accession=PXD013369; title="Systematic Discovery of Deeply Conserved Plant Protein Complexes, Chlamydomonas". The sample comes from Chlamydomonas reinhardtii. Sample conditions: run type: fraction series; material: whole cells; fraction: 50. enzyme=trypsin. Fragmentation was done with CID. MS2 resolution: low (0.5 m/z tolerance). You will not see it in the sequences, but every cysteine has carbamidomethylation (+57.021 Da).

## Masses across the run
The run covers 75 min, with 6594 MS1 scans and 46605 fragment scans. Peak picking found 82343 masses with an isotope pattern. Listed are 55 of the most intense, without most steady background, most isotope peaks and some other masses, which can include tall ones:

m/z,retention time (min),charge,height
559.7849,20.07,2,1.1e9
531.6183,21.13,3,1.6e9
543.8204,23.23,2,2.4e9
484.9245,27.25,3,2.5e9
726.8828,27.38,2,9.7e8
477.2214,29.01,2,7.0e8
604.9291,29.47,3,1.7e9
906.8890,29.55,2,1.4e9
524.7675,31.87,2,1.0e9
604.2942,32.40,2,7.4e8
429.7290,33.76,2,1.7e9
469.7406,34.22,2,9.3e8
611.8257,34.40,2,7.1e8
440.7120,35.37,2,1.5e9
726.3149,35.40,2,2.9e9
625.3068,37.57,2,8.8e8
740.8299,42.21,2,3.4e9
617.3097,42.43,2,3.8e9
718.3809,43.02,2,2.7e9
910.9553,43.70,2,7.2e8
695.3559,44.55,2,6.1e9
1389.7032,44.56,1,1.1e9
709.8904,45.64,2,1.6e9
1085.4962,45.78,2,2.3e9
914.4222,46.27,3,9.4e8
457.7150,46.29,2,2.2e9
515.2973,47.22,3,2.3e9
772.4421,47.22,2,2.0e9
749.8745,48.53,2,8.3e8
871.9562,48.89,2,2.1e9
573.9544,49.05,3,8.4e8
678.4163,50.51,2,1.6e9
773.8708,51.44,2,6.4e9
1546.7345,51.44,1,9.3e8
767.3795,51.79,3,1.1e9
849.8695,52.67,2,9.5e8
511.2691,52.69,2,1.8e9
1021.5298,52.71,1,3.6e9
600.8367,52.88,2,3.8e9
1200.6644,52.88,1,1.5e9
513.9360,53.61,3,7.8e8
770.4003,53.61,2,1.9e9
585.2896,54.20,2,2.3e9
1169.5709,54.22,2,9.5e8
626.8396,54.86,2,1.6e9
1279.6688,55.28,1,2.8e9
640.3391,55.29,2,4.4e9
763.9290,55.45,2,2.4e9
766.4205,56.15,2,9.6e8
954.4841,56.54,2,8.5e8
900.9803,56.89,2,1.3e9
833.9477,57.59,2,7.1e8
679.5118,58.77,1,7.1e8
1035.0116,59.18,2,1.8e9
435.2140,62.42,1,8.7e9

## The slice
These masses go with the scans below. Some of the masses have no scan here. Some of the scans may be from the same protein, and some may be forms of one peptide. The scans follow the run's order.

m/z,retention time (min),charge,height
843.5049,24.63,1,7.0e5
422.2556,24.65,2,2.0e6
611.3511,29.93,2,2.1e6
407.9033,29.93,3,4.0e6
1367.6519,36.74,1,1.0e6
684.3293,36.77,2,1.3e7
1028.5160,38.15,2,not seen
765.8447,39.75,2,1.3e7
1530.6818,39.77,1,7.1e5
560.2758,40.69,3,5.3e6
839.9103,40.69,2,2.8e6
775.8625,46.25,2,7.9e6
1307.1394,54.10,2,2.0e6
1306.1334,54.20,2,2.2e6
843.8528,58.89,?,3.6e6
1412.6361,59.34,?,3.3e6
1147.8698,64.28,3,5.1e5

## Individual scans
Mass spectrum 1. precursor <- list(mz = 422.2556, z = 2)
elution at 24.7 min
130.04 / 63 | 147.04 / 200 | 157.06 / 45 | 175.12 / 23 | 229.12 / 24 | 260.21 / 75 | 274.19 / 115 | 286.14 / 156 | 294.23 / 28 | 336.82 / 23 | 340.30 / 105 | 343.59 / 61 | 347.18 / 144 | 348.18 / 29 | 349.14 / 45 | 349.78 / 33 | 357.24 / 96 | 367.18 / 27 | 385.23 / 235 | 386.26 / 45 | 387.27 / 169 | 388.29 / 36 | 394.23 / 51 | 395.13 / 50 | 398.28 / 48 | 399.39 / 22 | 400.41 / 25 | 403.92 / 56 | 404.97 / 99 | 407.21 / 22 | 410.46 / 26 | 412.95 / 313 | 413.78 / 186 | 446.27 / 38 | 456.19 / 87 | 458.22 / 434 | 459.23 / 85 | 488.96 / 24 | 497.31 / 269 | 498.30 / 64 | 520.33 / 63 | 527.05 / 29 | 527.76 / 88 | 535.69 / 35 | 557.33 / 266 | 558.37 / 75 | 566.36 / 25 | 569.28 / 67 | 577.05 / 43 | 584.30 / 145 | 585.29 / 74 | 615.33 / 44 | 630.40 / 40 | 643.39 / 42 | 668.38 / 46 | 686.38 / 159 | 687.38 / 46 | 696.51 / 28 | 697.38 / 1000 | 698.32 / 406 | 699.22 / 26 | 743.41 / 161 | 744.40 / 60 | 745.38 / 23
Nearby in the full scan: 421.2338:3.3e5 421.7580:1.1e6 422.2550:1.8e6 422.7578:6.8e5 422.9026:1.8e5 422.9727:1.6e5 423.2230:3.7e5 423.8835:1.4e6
Proposed peptide: RLGAVSIQ
Conf.: firm
Competing matches: -
Protein: Uncharacterized protein (CHLRE_09g405400v5, A8J814)
What each peak is: 130.04 -> y1-NH3; 147.04 -> y1; 260.21 -> y2; 347.18 -> y3; 398.28 -> b4; 412.95 -> prec-H2O 2+; 446.27 -> y4; 497.31 -> b5; 498.30 -> b5 M+1; 557.33 -> y6-NH3; 558.37 -> y6-NH3 M+1; 566.36 -> b6-H2O; 584.30 -> b6; 585.29 -> b6 M+1; 697.38 -> b7; 698.32 -> b7 M+1

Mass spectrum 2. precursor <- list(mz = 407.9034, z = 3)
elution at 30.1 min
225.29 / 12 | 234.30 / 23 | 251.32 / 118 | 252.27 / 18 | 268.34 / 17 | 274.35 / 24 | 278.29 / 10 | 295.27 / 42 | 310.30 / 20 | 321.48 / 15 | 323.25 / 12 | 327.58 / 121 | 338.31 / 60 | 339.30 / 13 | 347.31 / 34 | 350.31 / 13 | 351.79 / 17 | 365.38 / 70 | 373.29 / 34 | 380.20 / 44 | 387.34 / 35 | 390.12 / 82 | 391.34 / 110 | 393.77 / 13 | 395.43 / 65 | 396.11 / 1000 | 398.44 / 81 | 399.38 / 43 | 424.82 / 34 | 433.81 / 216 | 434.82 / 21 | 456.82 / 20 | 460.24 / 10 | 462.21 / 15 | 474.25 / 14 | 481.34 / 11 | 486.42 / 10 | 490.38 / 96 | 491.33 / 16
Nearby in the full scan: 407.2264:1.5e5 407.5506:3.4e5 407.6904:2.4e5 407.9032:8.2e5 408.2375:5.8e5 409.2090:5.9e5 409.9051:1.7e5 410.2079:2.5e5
Proposed peptide: ELLAHSPSLVR
Conf.: firm
Competing matches: -
Protein: Uncharacterized protein (CHLRE_09g405400v5, A8J814)
What each peak is: 327.58 -> y9 3+; 387.34 -> y3; 398.44 -> y7 2+; 433.81 -> y8 2+; 490.38 -> y9 2+

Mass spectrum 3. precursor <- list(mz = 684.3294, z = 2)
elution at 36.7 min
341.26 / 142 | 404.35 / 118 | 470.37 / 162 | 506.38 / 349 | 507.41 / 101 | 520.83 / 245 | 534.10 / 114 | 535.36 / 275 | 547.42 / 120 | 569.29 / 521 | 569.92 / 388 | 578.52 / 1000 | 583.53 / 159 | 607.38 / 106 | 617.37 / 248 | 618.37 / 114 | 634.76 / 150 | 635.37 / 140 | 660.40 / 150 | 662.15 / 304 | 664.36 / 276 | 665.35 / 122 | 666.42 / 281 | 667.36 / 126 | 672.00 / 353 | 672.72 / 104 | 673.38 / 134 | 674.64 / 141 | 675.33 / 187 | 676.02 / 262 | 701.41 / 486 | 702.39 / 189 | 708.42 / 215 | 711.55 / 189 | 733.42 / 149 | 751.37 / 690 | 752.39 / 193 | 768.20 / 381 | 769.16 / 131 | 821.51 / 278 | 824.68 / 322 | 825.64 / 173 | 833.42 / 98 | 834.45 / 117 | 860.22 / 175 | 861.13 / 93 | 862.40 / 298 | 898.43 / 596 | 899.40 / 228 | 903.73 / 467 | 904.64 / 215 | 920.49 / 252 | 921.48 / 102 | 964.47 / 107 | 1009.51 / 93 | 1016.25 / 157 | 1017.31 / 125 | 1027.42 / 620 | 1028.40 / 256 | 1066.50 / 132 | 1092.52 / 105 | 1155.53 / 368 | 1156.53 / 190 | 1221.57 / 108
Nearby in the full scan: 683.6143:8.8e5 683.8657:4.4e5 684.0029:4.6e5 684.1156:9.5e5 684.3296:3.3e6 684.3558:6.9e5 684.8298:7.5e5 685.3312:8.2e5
Proposed peptide: VLQEFSEMQEK
Conf.: firm
Competing matches: -
Protein: Uncharacterized protein (CHLRE_09g405400v5, A8J814)
What each peak is: 341.26 -> b3; 404.35 -> y3; 470.37 -> b4; 535.36 -> y4; 578.52 -> y9 2+; 617.37 -> b5; 618.37 -> b5 M+1; 664.36 -> y5; 665.35 -> y5 M+1; 675.33 -> prec-H2O 2+; 751.37 -> y6; 752.39 -> y6 M+1; 833.42 -> b7; 898.43 -> y7; 899.40 -> y7 M+1; 964.47 -> b8; 1009.51 -> y8-H2O; 1027.42 -> y8; 1028.40 -> y8 M+1; 1092.52 -> b9; 1155.53 -> y9; 1156.53 -> y9 M+1; 1221.57 -> b10

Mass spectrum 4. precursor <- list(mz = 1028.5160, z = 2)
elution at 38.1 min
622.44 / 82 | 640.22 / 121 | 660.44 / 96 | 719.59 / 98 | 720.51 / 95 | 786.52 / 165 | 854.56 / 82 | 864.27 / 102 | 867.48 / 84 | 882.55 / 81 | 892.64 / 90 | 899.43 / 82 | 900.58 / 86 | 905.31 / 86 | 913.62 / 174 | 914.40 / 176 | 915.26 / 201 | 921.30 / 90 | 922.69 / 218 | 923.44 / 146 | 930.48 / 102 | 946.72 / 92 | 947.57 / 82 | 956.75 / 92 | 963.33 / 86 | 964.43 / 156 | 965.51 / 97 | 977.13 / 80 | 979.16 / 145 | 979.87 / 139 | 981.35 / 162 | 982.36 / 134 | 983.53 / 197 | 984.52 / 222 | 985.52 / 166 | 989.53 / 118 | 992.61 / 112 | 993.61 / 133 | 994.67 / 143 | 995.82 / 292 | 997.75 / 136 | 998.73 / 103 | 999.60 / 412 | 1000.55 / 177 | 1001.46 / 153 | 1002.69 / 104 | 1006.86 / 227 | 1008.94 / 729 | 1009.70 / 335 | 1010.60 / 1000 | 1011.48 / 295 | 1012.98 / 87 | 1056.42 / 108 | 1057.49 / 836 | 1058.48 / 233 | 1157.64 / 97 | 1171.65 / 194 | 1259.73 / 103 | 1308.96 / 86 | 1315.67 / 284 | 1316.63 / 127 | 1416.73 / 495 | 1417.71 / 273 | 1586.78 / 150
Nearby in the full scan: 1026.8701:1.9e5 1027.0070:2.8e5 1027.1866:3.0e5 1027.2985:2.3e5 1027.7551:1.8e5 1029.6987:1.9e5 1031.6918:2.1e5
Proposed peptide: VEAGLGITGSNPGGDANGTQLK
Conf.: good
Competing matches: -
Protein: SMP-LTD domain-containing protein (CHLRE_01g044600v5, A0A2K3E7M7)
What each peak is: 622.44 -> b7-H2O; 660.44 -> y6; 867.48 -> b10-H2O; 979.16 -> y21 2+; 999.60 -> b11; 1000.55 -> b11 M+1; 1057.49 -> y11; 1058.48 -> y11 M+1; 1171.65 -> y12; 1315.67 -> y14; 1316.63 -> y14 M+1; 1416.73 -> y15; 1417.71 -> y15 M+1; 1586.78 -> y17

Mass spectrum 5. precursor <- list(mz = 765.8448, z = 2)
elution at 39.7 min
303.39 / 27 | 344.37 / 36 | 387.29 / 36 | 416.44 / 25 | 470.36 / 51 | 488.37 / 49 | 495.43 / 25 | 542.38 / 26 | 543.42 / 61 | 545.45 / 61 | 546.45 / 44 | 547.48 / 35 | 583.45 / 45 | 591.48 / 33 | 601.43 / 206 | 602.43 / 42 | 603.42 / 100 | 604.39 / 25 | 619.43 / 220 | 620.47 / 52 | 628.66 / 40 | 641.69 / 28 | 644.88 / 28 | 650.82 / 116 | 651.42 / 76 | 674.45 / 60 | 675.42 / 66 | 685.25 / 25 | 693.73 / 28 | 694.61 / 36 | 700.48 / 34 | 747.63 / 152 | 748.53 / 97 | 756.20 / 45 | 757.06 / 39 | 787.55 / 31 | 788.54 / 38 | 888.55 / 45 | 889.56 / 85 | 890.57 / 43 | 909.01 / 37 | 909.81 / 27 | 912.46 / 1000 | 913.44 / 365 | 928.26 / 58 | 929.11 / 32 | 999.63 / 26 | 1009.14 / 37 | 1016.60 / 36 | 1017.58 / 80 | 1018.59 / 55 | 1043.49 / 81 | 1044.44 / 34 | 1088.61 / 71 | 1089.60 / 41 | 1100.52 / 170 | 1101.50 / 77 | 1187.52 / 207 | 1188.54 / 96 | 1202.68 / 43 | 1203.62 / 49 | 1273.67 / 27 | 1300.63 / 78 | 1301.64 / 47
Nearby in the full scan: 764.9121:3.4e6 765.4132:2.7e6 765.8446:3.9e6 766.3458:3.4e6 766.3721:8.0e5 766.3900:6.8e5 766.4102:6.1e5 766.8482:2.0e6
Proposed peptide: TELSGMPDSATMYK
Conf.: firm
Competing matches: -
Protein: Uncharacterized protein (CHLRE_09g405400v5, A8J814)
What each peak is: 470.36 -> b5-H2O; 488.37 -> b5; 542.38 -> y4; 601.43 -> b6-H2O; 602.43 -> b6-H2O M+1; 619.43 -> b6; 620.47 -> b6 M+1; 650.82 -> y12 2+; 700.48 -> y6; 912.46 -> y8; 913.44 -> y8 M+1; 1043.49 -> y9; 1044.44 -> y9 M+1; 1100.52 -> y10; 1101.50 -> y10 M+1; 1187.52 -> y11; 1188.54 -> y11 M+1; 1203.62 -> b12-H2O; 1300.63 -> y12; 1301.64 -> y12 M+1

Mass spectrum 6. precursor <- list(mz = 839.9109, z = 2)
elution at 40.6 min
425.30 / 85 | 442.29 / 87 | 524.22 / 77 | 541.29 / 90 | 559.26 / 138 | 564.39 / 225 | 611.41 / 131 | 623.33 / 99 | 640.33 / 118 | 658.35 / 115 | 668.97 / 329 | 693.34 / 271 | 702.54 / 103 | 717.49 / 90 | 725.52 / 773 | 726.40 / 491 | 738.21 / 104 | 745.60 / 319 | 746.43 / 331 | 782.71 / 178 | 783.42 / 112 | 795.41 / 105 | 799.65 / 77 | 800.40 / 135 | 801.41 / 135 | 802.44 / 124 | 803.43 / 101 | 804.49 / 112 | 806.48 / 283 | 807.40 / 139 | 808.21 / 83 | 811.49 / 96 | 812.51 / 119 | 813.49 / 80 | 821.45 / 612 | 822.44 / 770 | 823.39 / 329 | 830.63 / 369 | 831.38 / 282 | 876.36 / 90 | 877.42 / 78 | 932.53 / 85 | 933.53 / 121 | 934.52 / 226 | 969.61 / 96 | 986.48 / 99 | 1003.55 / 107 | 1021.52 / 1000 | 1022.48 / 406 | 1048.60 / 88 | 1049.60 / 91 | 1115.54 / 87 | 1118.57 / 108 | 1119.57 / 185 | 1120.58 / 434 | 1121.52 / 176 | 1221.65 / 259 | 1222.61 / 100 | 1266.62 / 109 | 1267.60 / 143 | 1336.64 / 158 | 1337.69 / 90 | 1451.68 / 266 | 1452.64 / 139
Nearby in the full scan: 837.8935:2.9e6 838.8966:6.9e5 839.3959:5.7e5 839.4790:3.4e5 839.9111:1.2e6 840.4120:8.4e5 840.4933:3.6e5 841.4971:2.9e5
Proposed peptide: NLDDTVSQLESDSKK
Conf.: firm
Competing matches: -
Protein: Uncharacterized protein (CHLRE_09g405400v5, A8J814)
What each peak is: 541.29 -> b5-H2O; 559.26 -> b5; 564.39 -> y5; 611.41 -> y11 2+; 640.33 -> b6-H2O; 658.35 -> b6; 668.97 -> y12 2+; 693.34 -> y6; 806.48 -> y7; 807.40 -> y7 M+1; 830.63 -> prec-H2O 2+; 934.52 -> y8; 986.48 -> b9; 1003.55 -> y9-H2O; 1021.52 -> y9; 1022.48 -> y9 M+1; 1115.54 -> b10; 1120.58 -> y10; 1121.52 -> y10 M+1; 1221.65 -> y11; 1222.61 -> y11 M+1; 1336.64 -> y12; 1337.69 -> y12 M+1; 1451.68 -> y13; 1452.64 -> y13 M+1

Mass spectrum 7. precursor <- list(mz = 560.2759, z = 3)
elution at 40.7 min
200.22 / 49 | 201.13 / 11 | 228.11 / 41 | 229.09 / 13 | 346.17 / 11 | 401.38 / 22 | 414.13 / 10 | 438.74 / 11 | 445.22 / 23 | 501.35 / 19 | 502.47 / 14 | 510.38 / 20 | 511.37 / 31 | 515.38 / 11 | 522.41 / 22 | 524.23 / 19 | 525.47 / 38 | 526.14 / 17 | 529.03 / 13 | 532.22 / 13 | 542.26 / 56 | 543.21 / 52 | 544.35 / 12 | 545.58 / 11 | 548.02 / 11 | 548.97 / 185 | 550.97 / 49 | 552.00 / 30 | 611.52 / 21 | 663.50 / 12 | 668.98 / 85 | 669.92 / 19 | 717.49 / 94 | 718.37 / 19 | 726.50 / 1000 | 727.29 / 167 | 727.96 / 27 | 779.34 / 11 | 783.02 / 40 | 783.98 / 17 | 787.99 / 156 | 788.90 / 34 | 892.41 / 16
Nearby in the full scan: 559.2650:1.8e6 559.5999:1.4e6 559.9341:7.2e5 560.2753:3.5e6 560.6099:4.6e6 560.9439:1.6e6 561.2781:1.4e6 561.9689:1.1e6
Proposed peptide: NLDDTVSQLESDSKK
Conf.: good
Competing matches: -
Protein: Uncharacterized protein (CHLRE_09g405400v5, A8J814)
What each peak is: 200.22 -> a2; 228.11 -> b2; 511.37 -> y9 2+; 522.41 -> y14 3+; 542.26 -> b5-NH3; 611.52 -> y11 2+; 668.98 -> y12 2+; 717.49 -> y13-H2O 2+; 726.50 -> y13 2+; 783.02 -> y14 2+

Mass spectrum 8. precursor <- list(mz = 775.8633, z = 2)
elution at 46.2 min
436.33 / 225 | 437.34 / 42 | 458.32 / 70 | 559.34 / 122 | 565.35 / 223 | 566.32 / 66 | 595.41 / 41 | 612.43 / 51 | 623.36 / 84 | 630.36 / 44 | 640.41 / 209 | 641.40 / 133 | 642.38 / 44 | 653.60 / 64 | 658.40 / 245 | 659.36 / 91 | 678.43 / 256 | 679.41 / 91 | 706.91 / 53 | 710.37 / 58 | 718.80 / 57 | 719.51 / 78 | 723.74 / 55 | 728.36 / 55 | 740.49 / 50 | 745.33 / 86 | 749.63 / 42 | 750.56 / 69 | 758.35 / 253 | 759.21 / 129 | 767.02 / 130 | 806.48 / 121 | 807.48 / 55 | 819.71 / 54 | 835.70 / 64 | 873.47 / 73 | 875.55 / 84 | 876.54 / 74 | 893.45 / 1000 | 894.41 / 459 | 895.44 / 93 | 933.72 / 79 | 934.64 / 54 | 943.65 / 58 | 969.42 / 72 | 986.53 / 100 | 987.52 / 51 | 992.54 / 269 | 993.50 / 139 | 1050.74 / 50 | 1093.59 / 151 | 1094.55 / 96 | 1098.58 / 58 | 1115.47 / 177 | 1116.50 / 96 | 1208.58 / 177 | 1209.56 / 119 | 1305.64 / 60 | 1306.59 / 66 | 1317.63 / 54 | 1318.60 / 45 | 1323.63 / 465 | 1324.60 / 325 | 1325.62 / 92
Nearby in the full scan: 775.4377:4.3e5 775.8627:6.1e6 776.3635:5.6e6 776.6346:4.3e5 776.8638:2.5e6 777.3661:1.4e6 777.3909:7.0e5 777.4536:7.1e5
Against scan 6, the neutral mass is about 128.10 Da lighter. Recurring here: that scan's b5, b6, b9 and b10. Shifted by that mass: that scan's y5 to 436.33 (y4 here), y6 to 565.35 (y5 here), y7 to 678.43 (y6 here), y8 to 806.48 (y7 here), y9 to 893.45 (y8 here).
Proposed peptide: NLDDTVSQLESDSK
Conf.: firm
Competing matches: -
Protein: Uncharacterized protein (CHLRE_09g405400v5, A8J814)
What each peak is: 436.33 -> y4; 437.34 -> y4 M+1; 458.32 -> b4; 559.34 -> b5; 565.35 -> y5; 566.32 -> y5 M+1; 630.36 -> a6; 640.41 -> b6-H2O; 658.40 -> b6; 659.36 -> b6 M+1; 678.43 -> y6; 679.41 -> y6 M+1; 728.36 -> b7-NH3; 745.33 -> b7; 767.02 -> prec-H2O 2+; 806.48 -> y7; 807.48 -> y7 M+1; 873.47 -> b8; 875.55 -> y8-H2O; 893.45 -> y8; 894.41 -> y8 M+1; 969.42 -> b9-NH3; 986.53 -> b9; 987.52 -> b9 M+1; 992.54 -> y9; 993.50 -> y9 M+1; 1093.59 -> y10; 1094.55 -> y10 M+1; 1098.58 -> b10-NH3; 1115.47 -> b10; 1116.50 -> b10 M+1; 1208.58 -> y11; 1209.56 -> y11 M+1; 1305.64 -> y12-H2O; 1306.59 -> y12-NH3; 1317.63 -> b12; 1318.60 -> b12 M+1; 1323.63 -> y12; 1324.60 -> y12 M+1

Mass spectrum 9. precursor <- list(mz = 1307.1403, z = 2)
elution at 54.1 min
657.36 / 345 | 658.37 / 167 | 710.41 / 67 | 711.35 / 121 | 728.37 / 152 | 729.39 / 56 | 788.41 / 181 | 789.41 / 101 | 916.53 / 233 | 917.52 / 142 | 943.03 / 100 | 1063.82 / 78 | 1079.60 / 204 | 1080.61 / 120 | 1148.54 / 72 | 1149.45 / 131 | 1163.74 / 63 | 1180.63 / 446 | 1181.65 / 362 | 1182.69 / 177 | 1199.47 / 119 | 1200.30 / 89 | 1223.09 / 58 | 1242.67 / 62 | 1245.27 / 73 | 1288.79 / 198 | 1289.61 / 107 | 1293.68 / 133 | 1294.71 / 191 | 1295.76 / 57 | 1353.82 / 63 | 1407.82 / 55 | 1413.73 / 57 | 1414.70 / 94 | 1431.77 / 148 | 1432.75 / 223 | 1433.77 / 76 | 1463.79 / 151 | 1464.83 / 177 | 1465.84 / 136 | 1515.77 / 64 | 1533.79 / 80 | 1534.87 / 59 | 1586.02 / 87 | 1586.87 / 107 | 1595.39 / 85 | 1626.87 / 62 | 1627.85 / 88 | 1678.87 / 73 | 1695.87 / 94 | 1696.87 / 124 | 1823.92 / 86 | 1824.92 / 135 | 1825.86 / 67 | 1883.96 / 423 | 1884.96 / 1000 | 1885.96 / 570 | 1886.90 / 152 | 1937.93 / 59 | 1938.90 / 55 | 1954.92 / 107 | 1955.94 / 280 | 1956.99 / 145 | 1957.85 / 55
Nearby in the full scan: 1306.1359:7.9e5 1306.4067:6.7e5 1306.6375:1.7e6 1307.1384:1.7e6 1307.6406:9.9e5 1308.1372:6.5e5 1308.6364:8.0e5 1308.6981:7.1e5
Proposed peptide: VDTGLGGQPCYGLITYQMPNISAR picked at isotope +2
Conf.: tentative
Competing matches: VDTGLGGQPCYGLITYQ(deam)MPNISAR picked at isotope +1 - speculative; VDTGLGGQPCYGLITYQMPN(deam)ISAR picked at isotope +1 - speculative
A deamidated peptide is hard to tell from a heavier isotope of the unmodified one.
Protein: Profilin (CHLRE_16g664400v5, A8JFA1)
What each peak is for the leading candidate: 657.36 -> y6; 658.37 -> y6 M+1; 710.41 -> b8-H2O; 711.35 -> b8-NH3; 728.37 -> b8; 729.39 -> b8 M+1; 788.41 -> y7; 789.41 -> y7 M+1; 916.53 -> y8; 917.52 -> y8 M+1; 1063.82 -> y19 2+; 1079.60 -> y9; 1080.61 -> y9 M+1; 1148.54 -> b11; 1180.63 -> y10; 1181.65 -> y10 M+1; 1199.47 -> y22 2+; 1293.68 -> y11; 1413.73 -> b14-H2O; 1414.70 -> b14-NH3; 1431.77 -> b14; 1463.79 -> y13; 1515.77 -> b15-NH3; 1626.87 -> y14; 1678.87 -> b16-NH3; 1695.87 -> b16; 1823.92 -> b17; 1883.96 -> y16; 1937.93 -> b18-NH3; 1938.90 -> b18-NH3 M+1; 1954.92 -> b18

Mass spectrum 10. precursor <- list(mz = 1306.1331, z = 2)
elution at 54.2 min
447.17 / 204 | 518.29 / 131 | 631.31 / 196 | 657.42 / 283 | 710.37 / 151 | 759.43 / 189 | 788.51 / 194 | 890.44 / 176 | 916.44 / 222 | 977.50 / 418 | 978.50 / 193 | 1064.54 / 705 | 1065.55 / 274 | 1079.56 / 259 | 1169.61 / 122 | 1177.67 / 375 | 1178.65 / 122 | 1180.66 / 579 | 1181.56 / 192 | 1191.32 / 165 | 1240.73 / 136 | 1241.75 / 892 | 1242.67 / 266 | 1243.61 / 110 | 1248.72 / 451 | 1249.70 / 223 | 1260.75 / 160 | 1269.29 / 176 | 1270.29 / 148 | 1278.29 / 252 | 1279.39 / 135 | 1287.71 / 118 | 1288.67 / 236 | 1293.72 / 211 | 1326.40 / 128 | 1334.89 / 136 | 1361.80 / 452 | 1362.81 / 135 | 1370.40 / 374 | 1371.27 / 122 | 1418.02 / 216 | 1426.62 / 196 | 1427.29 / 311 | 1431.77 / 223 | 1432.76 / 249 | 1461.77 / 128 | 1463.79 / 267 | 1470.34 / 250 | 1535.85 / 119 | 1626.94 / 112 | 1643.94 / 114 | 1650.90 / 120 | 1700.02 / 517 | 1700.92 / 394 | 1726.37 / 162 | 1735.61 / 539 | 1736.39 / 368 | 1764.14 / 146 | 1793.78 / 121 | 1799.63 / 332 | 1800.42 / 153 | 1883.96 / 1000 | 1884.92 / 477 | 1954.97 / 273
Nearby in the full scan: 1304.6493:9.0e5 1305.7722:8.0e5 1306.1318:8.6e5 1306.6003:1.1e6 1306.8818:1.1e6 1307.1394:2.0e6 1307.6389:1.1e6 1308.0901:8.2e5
Proposed peptide: VDTGLGGQPCYGLITYQMPNISAR
Conf.: good
Competing matches: -
Protein: Profilin (CHLRE_16g664400v5, A8JFA1)
What each peak is: 657.42 -> y6; 710.37 -> b8-H2O; 788.51 -> y7; 916.44 -> y8; 1079.56 -> y9; 1180.66 -> y10; 1181.56 -> y10 M+1; 1293.72 -> y11; 1431.77 -> b14; 1432.76 -> b14 M+1; 1463.79 -> y13; 1626.94 -> y14; 1883.96 -> y16; 1884.92 -> y16 M+1; 1954.97 -> b18

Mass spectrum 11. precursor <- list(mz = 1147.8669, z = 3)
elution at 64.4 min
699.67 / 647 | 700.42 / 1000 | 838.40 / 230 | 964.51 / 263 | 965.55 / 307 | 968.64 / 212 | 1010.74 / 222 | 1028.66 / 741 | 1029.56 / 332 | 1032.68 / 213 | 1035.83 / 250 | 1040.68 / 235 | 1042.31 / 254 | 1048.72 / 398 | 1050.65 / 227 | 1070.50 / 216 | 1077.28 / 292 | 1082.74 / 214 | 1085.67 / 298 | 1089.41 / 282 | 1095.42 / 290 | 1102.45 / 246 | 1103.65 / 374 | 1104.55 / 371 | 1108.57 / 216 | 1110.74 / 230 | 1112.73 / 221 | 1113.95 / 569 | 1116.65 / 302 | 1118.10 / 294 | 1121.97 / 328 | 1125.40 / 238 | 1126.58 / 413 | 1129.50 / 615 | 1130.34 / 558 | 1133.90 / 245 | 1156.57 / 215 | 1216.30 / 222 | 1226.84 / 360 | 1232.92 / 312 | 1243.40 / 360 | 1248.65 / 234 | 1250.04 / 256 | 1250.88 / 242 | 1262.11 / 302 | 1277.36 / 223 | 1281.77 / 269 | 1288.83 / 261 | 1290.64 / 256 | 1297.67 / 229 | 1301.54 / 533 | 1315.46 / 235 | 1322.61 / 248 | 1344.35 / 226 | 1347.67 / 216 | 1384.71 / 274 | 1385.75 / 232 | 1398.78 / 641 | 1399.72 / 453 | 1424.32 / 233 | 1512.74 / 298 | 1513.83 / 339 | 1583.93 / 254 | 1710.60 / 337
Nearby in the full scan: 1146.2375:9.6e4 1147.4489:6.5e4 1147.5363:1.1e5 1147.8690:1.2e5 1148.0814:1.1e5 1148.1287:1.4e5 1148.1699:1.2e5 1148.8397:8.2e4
Proposed peptide: none found

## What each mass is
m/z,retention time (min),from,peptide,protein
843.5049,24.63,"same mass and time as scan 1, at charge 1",RLGAVSIQ,Uncharacterized protein (A8J814)
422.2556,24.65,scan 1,RLGAVSIQ,Uncharacterized protein (A8J814)
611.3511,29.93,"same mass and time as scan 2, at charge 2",ELLAHSPSLVR,Uncharacterized protein (A8J814)
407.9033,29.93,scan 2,ELLAHSPSLVR,Uncharacterized protein (A8J814)
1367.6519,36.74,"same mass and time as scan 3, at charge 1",VLQEFSEMQEK,Uncharacterized protein (A8J814)
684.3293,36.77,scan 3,VLQEFSEMQEK,Uncharacterized protein (A8J814)
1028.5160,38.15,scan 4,VEAGLGITGSNPGGDANGTQLK,SMP-LTD domain-containing protein (A0A2K3E7M7)
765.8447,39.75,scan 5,TELSGMPDSATMYK,Uncharacterized protein (A8J814)
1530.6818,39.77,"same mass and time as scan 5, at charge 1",TELSGMPDSATMYK,Uncharacterized protein (A8J814)
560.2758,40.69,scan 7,NLDDTVSQLESDSKK,Uncharacterized protein (A8J814)
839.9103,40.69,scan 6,NLDDTVSQLESDSKK,Uncharacterized protein (A8J814)
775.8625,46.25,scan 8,NLDDTVSQLESDSK,Uncharacterized protein (A8J814)
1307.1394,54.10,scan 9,VDTGLGGQPCYGLITYQMPNISAR picked at isotope +2 (uncertain),Profilin (A8JFA1)
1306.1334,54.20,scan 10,VDTGLGGQPCYGLITYQMPNISAR,Profilin (A8JFA1)
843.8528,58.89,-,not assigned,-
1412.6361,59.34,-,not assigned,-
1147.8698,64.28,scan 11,not assigned,-

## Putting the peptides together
- Scans 1, 2, 3, 5, 6, 7 and 8: 6 peptides of Uncharacterized protein (CHLRE_09g405400v5, A8J814). These scans cover residues 9-19, 49-62, 79-93 and 114-132 of its 132 residues.